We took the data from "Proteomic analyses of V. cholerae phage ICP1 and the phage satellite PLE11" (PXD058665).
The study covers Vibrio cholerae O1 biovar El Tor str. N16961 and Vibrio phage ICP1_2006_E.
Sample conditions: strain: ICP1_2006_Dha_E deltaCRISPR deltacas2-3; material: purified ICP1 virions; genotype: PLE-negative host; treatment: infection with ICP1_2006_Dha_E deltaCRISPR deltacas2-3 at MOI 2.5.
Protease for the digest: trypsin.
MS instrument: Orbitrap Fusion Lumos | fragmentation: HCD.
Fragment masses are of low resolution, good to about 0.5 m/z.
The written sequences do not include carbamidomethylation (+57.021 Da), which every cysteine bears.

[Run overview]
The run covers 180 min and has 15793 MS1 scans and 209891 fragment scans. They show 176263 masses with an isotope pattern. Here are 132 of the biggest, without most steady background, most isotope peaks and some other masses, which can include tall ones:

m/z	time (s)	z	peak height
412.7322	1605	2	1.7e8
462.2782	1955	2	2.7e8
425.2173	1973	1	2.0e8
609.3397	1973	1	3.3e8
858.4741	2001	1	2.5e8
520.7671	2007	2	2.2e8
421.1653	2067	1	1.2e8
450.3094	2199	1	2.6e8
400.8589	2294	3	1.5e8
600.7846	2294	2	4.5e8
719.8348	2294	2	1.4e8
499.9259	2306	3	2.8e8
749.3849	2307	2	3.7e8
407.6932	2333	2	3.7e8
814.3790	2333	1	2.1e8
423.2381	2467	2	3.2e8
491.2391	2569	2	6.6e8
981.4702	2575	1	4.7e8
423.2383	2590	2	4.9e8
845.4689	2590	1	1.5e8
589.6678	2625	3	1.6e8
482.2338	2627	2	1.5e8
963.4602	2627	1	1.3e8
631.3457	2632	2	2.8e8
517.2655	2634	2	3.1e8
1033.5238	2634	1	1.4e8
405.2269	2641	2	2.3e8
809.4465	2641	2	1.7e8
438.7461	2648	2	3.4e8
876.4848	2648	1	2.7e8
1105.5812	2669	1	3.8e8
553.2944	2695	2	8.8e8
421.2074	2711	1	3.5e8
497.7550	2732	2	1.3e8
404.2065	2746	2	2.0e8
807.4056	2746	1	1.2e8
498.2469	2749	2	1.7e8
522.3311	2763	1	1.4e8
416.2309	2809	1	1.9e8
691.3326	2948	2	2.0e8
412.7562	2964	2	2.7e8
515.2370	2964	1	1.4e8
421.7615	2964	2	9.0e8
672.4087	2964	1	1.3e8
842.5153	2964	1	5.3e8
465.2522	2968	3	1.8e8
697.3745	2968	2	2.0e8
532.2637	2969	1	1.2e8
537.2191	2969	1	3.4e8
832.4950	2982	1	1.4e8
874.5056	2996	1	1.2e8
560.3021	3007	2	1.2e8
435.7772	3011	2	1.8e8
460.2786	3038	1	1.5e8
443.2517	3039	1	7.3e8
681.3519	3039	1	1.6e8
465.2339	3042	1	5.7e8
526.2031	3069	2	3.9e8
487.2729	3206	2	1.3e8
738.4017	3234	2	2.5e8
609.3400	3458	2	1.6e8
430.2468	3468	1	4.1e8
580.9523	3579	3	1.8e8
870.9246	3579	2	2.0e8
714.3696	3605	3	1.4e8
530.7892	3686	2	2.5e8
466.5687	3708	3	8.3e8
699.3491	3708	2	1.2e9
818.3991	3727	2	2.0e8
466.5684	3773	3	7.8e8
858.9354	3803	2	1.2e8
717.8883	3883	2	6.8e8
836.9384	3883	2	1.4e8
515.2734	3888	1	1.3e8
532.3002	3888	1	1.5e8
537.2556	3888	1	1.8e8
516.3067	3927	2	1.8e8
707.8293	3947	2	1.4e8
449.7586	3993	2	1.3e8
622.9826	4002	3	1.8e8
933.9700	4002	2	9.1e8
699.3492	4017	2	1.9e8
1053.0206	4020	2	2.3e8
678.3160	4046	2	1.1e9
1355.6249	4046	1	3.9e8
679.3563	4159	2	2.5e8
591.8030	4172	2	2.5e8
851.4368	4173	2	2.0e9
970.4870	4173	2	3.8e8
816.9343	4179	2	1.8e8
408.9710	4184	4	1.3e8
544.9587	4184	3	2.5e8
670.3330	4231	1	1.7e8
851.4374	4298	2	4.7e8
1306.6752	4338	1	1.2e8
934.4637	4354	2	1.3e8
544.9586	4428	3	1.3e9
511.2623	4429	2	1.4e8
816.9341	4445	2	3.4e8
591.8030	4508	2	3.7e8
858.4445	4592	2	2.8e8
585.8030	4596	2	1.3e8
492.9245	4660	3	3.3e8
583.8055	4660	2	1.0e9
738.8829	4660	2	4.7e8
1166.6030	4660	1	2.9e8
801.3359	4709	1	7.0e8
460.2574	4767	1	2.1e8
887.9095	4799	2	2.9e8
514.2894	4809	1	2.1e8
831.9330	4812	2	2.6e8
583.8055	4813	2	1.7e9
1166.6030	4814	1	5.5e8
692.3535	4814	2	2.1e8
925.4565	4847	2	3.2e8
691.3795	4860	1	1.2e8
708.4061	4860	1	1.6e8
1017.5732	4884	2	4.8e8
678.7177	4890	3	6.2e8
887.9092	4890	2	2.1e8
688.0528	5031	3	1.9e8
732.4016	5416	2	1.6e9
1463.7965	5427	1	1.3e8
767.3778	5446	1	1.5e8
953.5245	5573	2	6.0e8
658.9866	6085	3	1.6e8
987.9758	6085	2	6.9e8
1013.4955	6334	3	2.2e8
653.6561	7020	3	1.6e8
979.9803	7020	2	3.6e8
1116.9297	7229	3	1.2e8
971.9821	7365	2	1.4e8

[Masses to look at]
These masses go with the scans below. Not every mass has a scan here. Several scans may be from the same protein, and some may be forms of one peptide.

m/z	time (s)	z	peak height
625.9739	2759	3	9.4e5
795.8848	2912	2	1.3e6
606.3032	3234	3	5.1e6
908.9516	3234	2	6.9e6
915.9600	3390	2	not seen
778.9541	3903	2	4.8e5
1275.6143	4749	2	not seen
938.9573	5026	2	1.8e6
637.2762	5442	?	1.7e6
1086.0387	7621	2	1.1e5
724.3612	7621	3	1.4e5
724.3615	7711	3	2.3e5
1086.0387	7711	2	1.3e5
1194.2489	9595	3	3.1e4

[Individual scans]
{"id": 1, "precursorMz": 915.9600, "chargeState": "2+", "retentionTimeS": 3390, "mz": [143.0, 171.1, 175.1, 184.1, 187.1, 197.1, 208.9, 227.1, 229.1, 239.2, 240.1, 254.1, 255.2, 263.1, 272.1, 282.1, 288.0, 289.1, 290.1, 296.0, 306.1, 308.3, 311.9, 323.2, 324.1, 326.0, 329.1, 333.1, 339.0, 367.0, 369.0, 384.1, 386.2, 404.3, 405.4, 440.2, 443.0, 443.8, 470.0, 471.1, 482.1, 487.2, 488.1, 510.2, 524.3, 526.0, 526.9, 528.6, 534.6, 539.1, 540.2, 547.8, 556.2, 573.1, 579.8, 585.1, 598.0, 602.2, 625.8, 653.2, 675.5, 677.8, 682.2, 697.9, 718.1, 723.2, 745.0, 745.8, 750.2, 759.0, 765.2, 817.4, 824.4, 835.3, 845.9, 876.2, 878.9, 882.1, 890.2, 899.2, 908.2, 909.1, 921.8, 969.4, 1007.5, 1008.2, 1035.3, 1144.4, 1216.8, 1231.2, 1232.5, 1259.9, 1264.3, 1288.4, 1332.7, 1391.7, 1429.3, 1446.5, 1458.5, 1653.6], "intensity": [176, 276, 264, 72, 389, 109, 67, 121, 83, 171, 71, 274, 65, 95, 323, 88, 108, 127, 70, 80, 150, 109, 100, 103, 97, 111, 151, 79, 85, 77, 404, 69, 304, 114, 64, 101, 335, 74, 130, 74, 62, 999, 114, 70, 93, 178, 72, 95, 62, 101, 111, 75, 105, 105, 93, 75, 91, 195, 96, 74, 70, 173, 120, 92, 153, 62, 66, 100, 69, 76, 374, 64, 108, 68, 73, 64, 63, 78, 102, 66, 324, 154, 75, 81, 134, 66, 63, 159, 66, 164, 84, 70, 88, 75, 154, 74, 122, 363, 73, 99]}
Fragment annotation: [(487.2, "y4"), (369.0, "y3-NH3"), (765.2, "y6"), (1446.5, "y12"), (908.2, "y7"), (272.1, "b3"), (386.2, "y3"), (171.1, "b2"), (254.1, "b3-H2O"), (175.1, "y1"), (602.2, "y5"), (143.0, "a2"), (1144.4, "y9"), (1332.7, "y11"), (909.1, "y7 isotope"), (1007.5, "y8"), (289.1, "y2"), (488.1, "y4 isotope"), (824.4, "b8"), (367.0, "b4-H2O"), (585.1, "y5-NH3"), (482.1, "b5-NH3")]
Proposed sequence: GITINTSHVE[Methyl]YDTPNR - 0.90
From: Elongation factor Tu-A (tufA, Q9KV37, Vibrio cholerae) (or a close relative)

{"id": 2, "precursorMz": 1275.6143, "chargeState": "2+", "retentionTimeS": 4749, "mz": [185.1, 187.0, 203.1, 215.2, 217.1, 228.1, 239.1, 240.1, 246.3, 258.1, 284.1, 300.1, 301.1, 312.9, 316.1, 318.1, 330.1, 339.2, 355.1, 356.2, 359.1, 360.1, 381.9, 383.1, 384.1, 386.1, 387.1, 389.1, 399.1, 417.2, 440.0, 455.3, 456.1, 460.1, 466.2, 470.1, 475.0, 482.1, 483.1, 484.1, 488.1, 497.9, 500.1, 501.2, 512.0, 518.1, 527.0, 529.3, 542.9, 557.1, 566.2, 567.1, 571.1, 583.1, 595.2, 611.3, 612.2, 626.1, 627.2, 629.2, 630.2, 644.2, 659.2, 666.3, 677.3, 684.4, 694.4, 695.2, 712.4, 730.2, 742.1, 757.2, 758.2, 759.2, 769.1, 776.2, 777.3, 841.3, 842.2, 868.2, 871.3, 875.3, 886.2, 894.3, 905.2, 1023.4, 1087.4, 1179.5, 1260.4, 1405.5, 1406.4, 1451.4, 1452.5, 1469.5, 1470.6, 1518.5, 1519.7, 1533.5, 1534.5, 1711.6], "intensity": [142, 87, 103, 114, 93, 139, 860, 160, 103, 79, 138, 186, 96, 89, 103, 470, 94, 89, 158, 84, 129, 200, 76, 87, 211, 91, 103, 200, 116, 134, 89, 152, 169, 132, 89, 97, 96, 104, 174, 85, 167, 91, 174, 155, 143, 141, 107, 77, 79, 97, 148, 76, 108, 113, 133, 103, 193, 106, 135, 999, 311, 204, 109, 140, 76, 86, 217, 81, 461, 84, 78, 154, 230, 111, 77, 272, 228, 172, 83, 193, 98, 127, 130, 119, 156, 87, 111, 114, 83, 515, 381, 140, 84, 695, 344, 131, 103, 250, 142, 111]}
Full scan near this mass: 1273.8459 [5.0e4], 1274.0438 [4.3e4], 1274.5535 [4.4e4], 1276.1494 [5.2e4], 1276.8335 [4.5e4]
Fragment annotation: [(629.2, "y6"), (318.1, "b3"), (630.2, "y6 isotope"), (776.2, "y7"), (1533.5, "y14"), (644.2, "b7-H2O"), (360.1, "y3"), (389.1, "a4"), (612.2, "y6-NH3"), (300.1, "b3-H2O"), (500.1, "b5-H2O"), (1534.5, "y14 isotope"), (518.1, "b5"), (228.1, "y2-H2O"), (417.2, "b4"), (875.3, "y8"), (399.1, "b4-H2O"), (203.1, "b2"), (557.1, "b6-H2O"), (475.0, "y4")]
Proposed sequence: TTDVTGSIELPEGVEM[Oxidation]VM[Oxidation]PGDNVK - 0.90
From: Elongation factor Tu-A (tufA, Q9KV37, Vibrio cholerae) (or a close relative)

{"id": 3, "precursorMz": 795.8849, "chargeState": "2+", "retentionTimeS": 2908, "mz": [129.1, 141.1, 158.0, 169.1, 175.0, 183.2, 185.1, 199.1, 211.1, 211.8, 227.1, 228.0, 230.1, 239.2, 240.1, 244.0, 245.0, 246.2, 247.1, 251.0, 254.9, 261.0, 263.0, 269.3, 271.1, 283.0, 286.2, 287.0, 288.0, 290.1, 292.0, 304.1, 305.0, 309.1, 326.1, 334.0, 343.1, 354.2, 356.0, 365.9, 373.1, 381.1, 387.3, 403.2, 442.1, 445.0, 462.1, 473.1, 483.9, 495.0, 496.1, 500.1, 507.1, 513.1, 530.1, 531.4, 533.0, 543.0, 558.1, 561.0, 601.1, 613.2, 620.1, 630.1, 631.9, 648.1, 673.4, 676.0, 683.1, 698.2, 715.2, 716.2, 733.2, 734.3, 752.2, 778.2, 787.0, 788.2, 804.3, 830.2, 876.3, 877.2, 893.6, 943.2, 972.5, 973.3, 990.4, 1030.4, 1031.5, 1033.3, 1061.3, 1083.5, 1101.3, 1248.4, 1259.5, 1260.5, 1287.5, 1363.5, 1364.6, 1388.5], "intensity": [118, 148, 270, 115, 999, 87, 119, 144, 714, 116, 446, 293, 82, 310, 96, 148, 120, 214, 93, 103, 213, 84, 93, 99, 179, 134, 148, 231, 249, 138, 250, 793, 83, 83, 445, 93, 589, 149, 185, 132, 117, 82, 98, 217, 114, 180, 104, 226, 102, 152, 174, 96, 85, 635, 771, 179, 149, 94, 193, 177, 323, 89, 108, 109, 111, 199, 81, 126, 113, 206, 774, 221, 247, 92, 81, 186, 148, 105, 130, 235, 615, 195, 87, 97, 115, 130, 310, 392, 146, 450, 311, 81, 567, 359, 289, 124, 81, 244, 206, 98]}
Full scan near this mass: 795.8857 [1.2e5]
Fragment annotation: [(175.0, "y1"), (304.1, "y2"), (715.2, "y6"), (530.1, "y4"), (211.1, "b2-NH3"), (876.3, "b8"), (343.1, "b3"), (1101.3, "y10"), (326.1, "b3-NH3"), (1030.4, "y9"), (1248.4, "y11"), (601.1, "y5"), (1061.3, "b10"), (990.4, "b9"), (228.0, "b2"), (158.0, "y1-NH3"), (1363.5, "y12"), (830.2, "y7"), (287.0, "y2-NH3"), (473.1, "b4-NH3"), (716.2, "y6 isotope"), (1364.6, "y12 isotope"), (698.2, "y6-NH3"), (648.1, "b6"), (877.2, "b8 isotope"), (787.0, "precursor-H2O²⁺"), (1031.5, "y9 isotope"), (973.3, "b9-NH3"), (462.1, "a4"), (1388.5, "a13"), (943.2, "y8"), (1287.5, "b12")]
Proposed sequence: ARDFASIDNAPEER - 0.99
From: Elongation factor Tu-A (tufA, Q9KV37, Vibrio cholerae) (or a close relative)

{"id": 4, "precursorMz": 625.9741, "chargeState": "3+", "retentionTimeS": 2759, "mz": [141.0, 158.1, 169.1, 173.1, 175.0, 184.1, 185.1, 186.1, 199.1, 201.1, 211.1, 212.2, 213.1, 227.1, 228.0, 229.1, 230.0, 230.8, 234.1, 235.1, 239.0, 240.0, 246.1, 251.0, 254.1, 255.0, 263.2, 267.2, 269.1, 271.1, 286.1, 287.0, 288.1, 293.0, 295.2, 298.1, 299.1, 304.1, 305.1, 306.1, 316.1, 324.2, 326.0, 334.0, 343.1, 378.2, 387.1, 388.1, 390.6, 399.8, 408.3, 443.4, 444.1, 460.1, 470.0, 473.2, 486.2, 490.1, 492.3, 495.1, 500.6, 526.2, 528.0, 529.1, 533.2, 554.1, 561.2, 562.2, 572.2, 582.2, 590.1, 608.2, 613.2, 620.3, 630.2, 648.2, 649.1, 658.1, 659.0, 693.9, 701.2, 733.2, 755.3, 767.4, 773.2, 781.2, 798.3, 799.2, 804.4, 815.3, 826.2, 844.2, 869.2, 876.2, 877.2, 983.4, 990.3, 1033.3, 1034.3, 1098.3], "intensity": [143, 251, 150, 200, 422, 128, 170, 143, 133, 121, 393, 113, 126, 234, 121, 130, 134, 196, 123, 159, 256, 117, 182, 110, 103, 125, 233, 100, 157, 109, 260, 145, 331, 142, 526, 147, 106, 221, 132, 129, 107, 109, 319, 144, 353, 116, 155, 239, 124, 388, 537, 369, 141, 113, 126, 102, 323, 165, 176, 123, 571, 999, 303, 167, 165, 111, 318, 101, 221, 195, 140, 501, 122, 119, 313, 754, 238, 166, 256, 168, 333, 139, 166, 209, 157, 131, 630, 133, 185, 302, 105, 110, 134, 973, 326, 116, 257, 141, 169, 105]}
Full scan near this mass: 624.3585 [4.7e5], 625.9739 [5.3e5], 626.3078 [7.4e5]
Relative to scan 3, this peptide measures about 285.15 Da heavier. Shared peaks include scan 3's b3, b6, b8, b9, y1 and y2. Shifted by that mass: scan 3's y4 to 815.3 (y6 here).
Fragment annotation: [(876.2, "b8"), (648.2, "b6"), (500.6, "y8²⁺"), (408.3, "y6²⁺"), (295.2, "y4²⁺"), (175.0, "y1"), (343.1, "b3"), (701.2, "y5-NH3"), (877.2, "b8 isotope"), (326.0, "b3-NH3"), (561.2, "b5"), (630.2, "b6-H2O"), (815.3, "y6"), (990.3, "b9"), (649.1, "b6 isotope"), (572.2, "y4-NH3"), (304.1, "y2"), (767.4, "y13²⁺"), (693.9, "y12²⁺"), (658.1, "y11²⁺"), (490.1, "b4"), (533.2, "a5"), (460.1, "y3"), (562.2, "b5 isotope")]
Proposed sequence: ARDFASIDNAPEERER - 0.99
From: Elongation factor Tu-A (tufA, Q9KV37, Vibrio cholerae) (or a close relative)

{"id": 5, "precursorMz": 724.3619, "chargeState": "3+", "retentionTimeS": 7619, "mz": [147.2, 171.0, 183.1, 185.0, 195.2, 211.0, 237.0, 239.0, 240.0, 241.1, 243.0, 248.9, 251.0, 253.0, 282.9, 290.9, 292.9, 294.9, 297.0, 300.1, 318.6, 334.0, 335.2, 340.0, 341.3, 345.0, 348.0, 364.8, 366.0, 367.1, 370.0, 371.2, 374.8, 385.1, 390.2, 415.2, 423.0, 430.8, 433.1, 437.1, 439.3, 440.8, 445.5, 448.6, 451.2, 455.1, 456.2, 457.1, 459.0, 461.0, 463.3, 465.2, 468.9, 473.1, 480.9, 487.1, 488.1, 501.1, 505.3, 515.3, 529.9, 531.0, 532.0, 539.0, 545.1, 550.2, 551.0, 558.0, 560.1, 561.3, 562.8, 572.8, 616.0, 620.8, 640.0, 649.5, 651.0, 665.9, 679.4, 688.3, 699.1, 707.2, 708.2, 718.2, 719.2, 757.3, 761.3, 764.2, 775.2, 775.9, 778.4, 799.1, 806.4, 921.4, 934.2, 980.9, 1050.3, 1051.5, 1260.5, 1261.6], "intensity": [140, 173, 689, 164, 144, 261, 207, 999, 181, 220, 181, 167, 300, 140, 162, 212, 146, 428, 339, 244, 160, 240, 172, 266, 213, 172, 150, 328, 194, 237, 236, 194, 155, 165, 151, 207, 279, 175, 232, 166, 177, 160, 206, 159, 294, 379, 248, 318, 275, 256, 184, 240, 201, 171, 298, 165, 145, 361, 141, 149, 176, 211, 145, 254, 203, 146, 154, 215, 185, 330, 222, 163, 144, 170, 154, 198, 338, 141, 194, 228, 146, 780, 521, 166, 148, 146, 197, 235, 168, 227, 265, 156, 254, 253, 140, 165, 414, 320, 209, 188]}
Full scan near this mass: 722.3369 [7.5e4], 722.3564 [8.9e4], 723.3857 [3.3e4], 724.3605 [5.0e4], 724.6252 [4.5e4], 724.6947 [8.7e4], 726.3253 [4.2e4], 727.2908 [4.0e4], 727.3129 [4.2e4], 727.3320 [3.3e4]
Fragment annotation: [(707.2, "y6"), (1050.3, "y9 or y18²⁺"), (455.1, "y4-H2O"), (651.0, "b6"), (561.3, "b10²⁺"), (806.4, "b14²⁺ or y7"), (921.4, "y8"), (764.2, "b7"), (433.1, "b4"), (1260.5, "y11"), (1261.6, "y11 isotope"), (560.1, "y5"), (171.0, "b2"), (473.1, "y4")]
Proposed sequence: AVDM[Oxidation]AFLM[Oxidation]PIEDVFSIQGR - 0.99
From: Elongation factor Tu-A (tufA, Q9KV37, Vibrio cholerae) (or a close relative)

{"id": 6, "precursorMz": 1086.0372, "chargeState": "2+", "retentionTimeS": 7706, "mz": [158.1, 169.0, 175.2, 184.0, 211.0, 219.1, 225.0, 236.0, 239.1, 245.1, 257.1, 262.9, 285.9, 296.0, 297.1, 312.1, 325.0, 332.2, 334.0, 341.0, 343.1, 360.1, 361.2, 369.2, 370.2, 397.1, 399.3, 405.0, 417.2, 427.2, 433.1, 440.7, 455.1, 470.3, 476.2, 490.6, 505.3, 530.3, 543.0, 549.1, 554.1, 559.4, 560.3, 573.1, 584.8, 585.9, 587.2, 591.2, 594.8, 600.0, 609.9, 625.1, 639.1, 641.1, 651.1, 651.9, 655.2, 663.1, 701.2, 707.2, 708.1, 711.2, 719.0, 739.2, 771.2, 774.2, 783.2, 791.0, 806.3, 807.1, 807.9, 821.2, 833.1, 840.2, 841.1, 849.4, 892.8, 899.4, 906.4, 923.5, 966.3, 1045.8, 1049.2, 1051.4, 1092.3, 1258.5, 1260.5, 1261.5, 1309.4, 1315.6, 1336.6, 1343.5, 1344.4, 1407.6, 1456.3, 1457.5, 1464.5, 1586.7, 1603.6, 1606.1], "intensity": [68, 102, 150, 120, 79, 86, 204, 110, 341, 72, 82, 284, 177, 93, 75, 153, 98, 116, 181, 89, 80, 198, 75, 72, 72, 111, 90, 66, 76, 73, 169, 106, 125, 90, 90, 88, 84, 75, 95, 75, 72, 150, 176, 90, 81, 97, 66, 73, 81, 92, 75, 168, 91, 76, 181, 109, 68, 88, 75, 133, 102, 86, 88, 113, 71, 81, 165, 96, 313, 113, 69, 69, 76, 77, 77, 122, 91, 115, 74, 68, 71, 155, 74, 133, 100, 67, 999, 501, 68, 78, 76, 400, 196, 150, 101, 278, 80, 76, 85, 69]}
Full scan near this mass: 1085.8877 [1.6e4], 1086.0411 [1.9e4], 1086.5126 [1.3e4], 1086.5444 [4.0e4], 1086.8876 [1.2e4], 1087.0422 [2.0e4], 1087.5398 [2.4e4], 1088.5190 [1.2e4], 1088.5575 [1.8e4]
The same neutral mass as scan 5, at another charge. Recurring here: that scan's b4, b6, y5, y6 and y11.
Fragment annotation: [(1260.5, "y11"), (1261.5, "y11 isotope"), (806.3, "y7"), (360.1, "y3"), (651.1, "b6"), (285.9, "b3"), (560.3, "y5"), (433.1, "b4"), (175.2, "y1"), (1407.6, "y12"), (707.2, "y6"), (455.1, "y4-H2O"), (807.1, "y7 isotope"), (476.2, "a5"), (1464.5, "b13"), (343.1, "y3-NH3"), (158.1, "y1-NH3"), (405.0, "a4")]
Proposed sequence: AVDM[Oxidation]AFLM[Oxidation]PIEDVFSIQGR - 0.99
From: Elongation factor Tu-A (tufA, Q9KV37, Vibrio cholerae) (or a close relative)

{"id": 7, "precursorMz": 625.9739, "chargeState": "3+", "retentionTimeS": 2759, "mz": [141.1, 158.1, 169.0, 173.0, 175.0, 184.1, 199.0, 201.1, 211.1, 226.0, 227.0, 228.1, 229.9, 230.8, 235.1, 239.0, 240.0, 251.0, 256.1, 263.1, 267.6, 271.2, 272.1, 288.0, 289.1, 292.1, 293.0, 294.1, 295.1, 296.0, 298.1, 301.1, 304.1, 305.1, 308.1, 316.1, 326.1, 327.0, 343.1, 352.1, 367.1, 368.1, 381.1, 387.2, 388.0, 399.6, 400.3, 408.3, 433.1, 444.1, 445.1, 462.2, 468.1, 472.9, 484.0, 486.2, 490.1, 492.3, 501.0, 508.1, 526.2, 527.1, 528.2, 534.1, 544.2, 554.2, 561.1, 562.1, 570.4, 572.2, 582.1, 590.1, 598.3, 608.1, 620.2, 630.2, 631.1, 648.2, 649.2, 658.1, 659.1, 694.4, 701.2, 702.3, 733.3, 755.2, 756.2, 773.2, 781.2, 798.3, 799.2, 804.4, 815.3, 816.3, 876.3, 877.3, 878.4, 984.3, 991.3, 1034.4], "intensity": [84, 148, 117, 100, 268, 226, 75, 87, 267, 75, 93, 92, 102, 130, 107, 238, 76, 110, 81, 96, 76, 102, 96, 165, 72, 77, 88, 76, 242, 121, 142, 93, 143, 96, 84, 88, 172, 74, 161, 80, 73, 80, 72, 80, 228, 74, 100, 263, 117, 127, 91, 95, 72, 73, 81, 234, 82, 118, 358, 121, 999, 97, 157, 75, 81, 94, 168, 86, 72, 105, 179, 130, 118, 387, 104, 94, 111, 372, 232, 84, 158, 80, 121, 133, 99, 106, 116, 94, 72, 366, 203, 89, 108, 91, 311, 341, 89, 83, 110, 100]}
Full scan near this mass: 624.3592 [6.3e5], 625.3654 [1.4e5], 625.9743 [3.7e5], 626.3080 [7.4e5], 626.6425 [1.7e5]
Same precursor as scan 4 and at about the same time. Shared peaks include scan 4's b4, b5, b6, b8, y1, y2, y6 and y8²⁺.
Fragment annotation: [(648.2, "b6"), (798.3, "y6-NH3"), (501.0, "y8²⁺"), (876.3, "b8"), (175.0, "y1"), (211.1, "b2-NH3"), (799.2, "y6-NH3 isotope"), (326.1, "b3-NH3"), (561.1, "b5"), (343.1, "b3"), (304.1, "y2"), (701.2, "y5-NH3"), (815.3, "y6"), (572.2, "y4-NH3"), (490.1, "b4"), (544.2, "b5-NH3"), (381.1, "b7²⁺")]
Proposed sequence: ARDFASIDNAPEERER - 0.99
From: Elongation factor Tu-A (tufA, Q9KV37, Vibrio cholerae) (or a close relative)

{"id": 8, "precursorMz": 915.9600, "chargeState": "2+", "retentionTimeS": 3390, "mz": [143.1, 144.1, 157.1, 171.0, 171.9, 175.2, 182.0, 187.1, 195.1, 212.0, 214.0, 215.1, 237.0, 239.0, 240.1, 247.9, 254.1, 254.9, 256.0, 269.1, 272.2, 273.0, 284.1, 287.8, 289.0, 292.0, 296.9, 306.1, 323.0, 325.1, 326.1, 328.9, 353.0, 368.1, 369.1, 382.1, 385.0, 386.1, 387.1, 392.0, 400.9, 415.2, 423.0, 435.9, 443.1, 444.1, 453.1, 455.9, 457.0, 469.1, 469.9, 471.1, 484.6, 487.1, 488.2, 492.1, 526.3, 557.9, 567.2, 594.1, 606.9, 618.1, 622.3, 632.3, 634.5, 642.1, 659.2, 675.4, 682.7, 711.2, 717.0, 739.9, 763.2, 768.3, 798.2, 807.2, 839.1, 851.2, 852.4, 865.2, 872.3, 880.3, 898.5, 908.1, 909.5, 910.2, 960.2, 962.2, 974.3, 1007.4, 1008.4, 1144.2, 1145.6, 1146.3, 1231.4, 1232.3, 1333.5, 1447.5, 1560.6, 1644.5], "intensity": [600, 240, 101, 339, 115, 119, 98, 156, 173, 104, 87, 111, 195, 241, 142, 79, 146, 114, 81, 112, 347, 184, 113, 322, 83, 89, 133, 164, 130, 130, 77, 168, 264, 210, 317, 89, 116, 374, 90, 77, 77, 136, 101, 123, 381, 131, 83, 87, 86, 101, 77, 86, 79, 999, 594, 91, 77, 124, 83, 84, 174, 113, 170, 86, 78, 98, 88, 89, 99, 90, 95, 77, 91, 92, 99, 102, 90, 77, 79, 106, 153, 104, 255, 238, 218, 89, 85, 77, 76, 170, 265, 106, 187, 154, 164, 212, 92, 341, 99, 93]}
Same precursor as scan 1 and at about the same time. Recurring here: scan 1's b2, b3, y3, y4 and y8.
Fragment annotation: [(487.1, "y4"), (143.1, "a2"), (386.1, "y3"), (272.2, "b3"), (171.0, "b2"), (369.1, "y3-NH3"), (1007.4, "y8"), (1231.4, "y10"), (254.1, "b3-H2O"), (385.0, "b4"), (387.1, "y3 isotope"), (659.2, "a7"), (471.1, "a5")]
Proposed sequence: GITINTSHVE[Methyl]YDTPNR - 0.55; alternatively GITINTSHVEYD[Methyl]TPNR - 0.30
From: Elongation factor Tu-A (tufA, Q9KV37, Vibrio cholerae) (or a close relative)

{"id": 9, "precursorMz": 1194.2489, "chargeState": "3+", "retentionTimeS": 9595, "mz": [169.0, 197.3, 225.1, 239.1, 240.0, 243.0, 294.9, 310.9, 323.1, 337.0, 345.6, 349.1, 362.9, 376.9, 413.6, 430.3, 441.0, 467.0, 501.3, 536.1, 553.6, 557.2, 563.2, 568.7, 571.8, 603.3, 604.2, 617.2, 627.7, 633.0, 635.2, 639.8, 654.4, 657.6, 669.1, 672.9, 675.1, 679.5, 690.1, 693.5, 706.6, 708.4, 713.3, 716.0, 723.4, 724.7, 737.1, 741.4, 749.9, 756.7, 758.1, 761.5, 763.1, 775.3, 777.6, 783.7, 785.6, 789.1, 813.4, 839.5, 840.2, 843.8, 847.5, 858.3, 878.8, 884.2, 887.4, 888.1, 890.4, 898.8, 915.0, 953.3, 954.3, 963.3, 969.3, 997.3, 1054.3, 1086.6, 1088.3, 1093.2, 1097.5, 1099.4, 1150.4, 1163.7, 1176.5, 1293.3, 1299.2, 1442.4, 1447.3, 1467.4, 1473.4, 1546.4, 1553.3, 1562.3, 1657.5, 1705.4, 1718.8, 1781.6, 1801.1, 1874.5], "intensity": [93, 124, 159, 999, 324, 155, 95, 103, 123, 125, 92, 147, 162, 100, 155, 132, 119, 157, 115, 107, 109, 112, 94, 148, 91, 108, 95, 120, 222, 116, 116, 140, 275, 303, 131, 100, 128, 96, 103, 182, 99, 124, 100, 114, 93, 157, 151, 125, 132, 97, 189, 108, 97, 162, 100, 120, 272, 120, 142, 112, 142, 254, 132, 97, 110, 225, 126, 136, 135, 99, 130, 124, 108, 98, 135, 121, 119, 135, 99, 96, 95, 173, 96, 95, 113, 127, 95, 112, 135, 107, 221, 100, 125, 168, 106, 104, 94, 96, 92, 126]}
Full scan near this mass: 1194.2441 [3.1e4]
Fragment annotation: none made
Proposed sequence: unknown

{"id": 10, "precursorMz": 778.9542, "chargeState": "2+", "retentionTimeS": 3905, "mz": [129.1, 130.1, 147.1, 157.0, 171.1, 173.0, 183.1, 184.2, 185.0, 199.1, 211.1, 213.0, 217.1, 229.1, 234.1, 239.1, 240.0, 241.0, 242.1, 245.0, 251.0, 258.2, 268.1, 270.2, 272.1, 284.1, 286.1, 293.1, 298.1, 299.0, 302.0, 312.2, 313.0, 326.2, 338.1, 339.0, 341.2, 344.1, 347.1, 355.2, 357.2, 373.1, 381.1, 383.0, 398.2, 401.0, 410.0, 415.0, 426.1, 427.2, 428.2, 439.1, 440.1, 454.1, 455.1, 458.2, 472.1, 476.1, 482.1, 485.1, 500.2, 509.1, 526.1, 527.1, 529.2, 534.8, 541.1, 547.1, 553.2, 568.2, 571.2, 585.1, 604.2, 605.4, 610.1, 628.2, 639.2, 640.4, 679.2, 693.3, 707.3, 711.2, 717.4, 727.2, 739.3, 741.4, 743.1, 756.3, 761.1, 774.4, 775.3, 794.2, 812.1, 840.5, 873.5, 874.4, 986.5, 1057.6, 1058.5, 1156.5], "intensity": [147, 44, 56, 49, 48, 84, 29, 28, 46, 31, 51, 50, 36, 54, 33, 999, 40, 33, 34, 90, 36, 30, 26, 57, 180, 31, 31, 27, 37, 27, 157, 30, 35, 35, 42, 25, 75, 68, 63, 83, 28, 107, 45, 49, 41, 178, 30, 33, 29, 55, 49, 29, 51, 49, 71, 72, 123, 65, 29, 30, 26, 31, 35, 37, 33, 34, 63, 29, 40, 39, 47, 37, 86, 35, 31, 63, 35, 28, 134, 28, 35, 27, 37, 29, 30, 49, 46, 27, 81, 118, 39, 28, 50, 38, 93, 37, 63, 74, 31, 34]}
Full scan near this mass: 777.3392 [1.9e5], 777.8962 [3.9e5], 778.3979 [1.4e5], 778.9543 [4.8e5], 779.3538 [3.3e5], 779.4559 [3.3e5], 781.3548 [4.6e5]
Fragment annotation: [(272.1, "b3"), (401.0, "b4"), (129.1, "a2 or y1-H2O"), (472.1, "a5"), (774.4, "y7"), (373.1, "a4"), (873.5, "y8"), (604.2, "y5"), (1057.6, "y10"), (458.2, "y4-H2O"), (476.1, "y4"), (347.1, "y3"), (986.5, "y9"), (147.1, "y1"), (157.0, "b2"), (383.0, "b4-H2O"), (571.2, "b6"), (553.2, "b6-H2O"), (775.3, "y7 isotope"), (840.5, "b9"), (874.4, "y8 isotope"), (717.4, "y6"), (605.4, "y5 isotope"), (1058.5, "y10 isotope"), (482.1, "b5-H2O"), (756.3, "y7-H2O"), (500.2, "b5")]
Proposed sequence: VGDEVAIVGIKETVK - 0.99
From: Elongation factor Tu-A (tufA, Q9KV37, Vibrio cholerae) (or a close relative)

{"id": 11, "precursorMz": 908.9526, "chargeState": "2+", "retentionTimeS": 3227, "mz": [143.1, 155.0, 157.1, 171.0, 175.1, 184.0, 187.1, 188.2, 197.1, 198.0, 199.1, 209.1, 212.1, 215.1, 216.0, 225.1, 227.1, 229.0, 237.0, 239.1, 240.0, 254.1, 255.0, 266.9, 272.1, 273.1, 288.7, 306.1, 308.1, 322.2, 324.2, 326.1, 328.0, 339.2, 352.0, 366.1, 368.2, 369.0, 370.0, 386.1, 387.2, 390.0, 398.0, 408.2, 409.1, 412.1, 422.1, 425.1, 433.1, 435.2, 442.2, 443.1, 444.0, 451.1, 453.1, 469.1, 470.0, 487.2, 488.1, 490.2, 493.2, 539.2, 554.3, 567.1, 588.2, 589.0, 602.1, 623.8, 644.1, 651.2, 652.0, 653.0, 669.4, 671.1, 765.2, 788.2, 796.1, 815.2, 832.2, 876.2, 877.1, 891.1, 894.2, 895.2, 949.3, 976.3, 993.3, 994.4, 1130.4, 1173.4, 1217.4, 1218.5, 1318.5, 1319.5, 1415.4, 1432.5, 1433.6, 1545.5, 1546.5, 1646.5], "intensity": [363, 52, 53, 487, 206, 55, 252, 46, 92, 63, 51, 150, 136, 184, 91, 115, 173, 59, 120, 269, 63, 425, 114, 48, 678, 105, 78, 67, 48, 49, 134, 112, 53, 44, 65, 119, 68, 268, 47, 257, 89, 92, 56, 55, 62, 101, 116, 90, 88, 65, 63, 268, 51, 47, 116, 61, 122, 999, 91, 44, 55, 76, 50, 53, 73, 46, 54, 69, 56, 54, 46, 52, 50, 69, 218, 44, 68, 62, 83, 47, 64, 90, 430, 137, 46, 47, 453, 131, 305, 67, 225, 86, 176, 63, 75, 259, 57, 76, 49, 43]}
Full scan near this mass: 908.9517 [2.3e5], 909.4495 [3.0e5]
Relative to scan 1, this peptide measures about 14.01 Da lighter. Shared peaks include that scan's b2, b3, y1, y3, y4, y5 and y6. Shifted by that mass: scan 1's y7 to 894.2, y8 to 993.3, y9 to 1130.4, y11 to 1318.5, y12 to 1432.5.
Fragment annotation: [(487.2, "y4"), (272.1, "b3"), (171.0, "b2"), (993.3, "y8"), (894.2, "y7"), (254.1, "b3-H2O"), (143.1, "a2"), (1130.4, "y9"), (369.0, "y3-NH3"), (1432.5, "y12"), (386.1, "y3"), (1217.4, "y10"), (765.2, "y6"), (175.1, "y1"), (1318.5, "y11"), (895.2, "y7 isotope"), (994.4, "y8 isotope"), (470.0, "y4-NH3"), (488.1, "y4 isotope"), (387.2, "y3 isotope"), (1218.5, "y10 isotope"), (1545.5, "y13"), (1319.5, "y11 isotope"), (469.1, "y4-H2O"), (1433.6, "y12 isotope"), (602.1, "y5"), (157.1, "y1-H2O"), (669.4, "b7-H2O"), (1546.5, "y13 isotope"), (976.3, "y8-NH3"), (876.2, "y7-H2O"), (370.0, "y3-NH3 isotope")]
Proposed sequence: GITINTSHVEYDTPNR - 0.99
From: Elongation factor Tu-A (tufA, Q9KV37, Vibrio cholerae) (or a close relative)

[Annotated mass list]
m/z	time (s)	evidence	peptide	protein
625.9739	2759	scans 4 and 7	ARDFASIDNAPEERER	tufA (or a close relative)
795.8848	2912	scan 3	ARDFASIDNAPEER	tufA (or a close relative)
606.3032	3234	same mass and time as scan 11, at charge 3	GITINTSHVEYDTPNR	tufA (or a close relative)
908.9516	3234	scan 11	GITINTSHVEYDTPNR	tufA (or a close relative)
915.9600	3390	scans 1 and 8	GITINTSHVE[Methyl]YDTPNR	tufA (or a close relative)
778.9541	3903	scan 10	VGDEVAIVGIKETVK	tufA (or a close relative)
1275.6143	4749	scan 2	TTDVTGSIELPEGVEM[Oxidation]VM[Oxidation]PGDNVK	tufA (or a close relative)
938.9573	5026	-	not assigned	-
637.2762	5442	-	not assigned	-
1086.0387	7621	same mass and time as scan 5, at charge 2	AVDM[Oxidation]AFLM[Oxidation]PIEDVFSIQGR	tufA (or a close relative)
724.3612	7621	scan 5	AVDM[Oxidation]AFLM[Oxidation]PIEDVFSIQGR	tufA (or a close relative)
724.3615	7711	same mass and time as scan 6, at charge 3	AVDM[Oxidation]AFLM[Oxidation]PIEDVFSIQGR	tufA (or a close relative)
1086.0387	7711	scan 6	AVDM[Oxidation]AFLM[Oxidation]PIEDVFSIQGR	tufA (or a close relative)
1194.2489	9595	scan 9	not assigned	-

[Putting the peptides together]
- Scans 1, 2, 3, 4, 5, 6, 7, 8, 10 and 11: 6 peptides of Elongation factor Tu-A (tufA, Q9KV37, Vibrio cholerae). These scans cover residues 44-75, 206-224, 239-253 and 335-358 of its 394 residues. Each could also come from a close relative.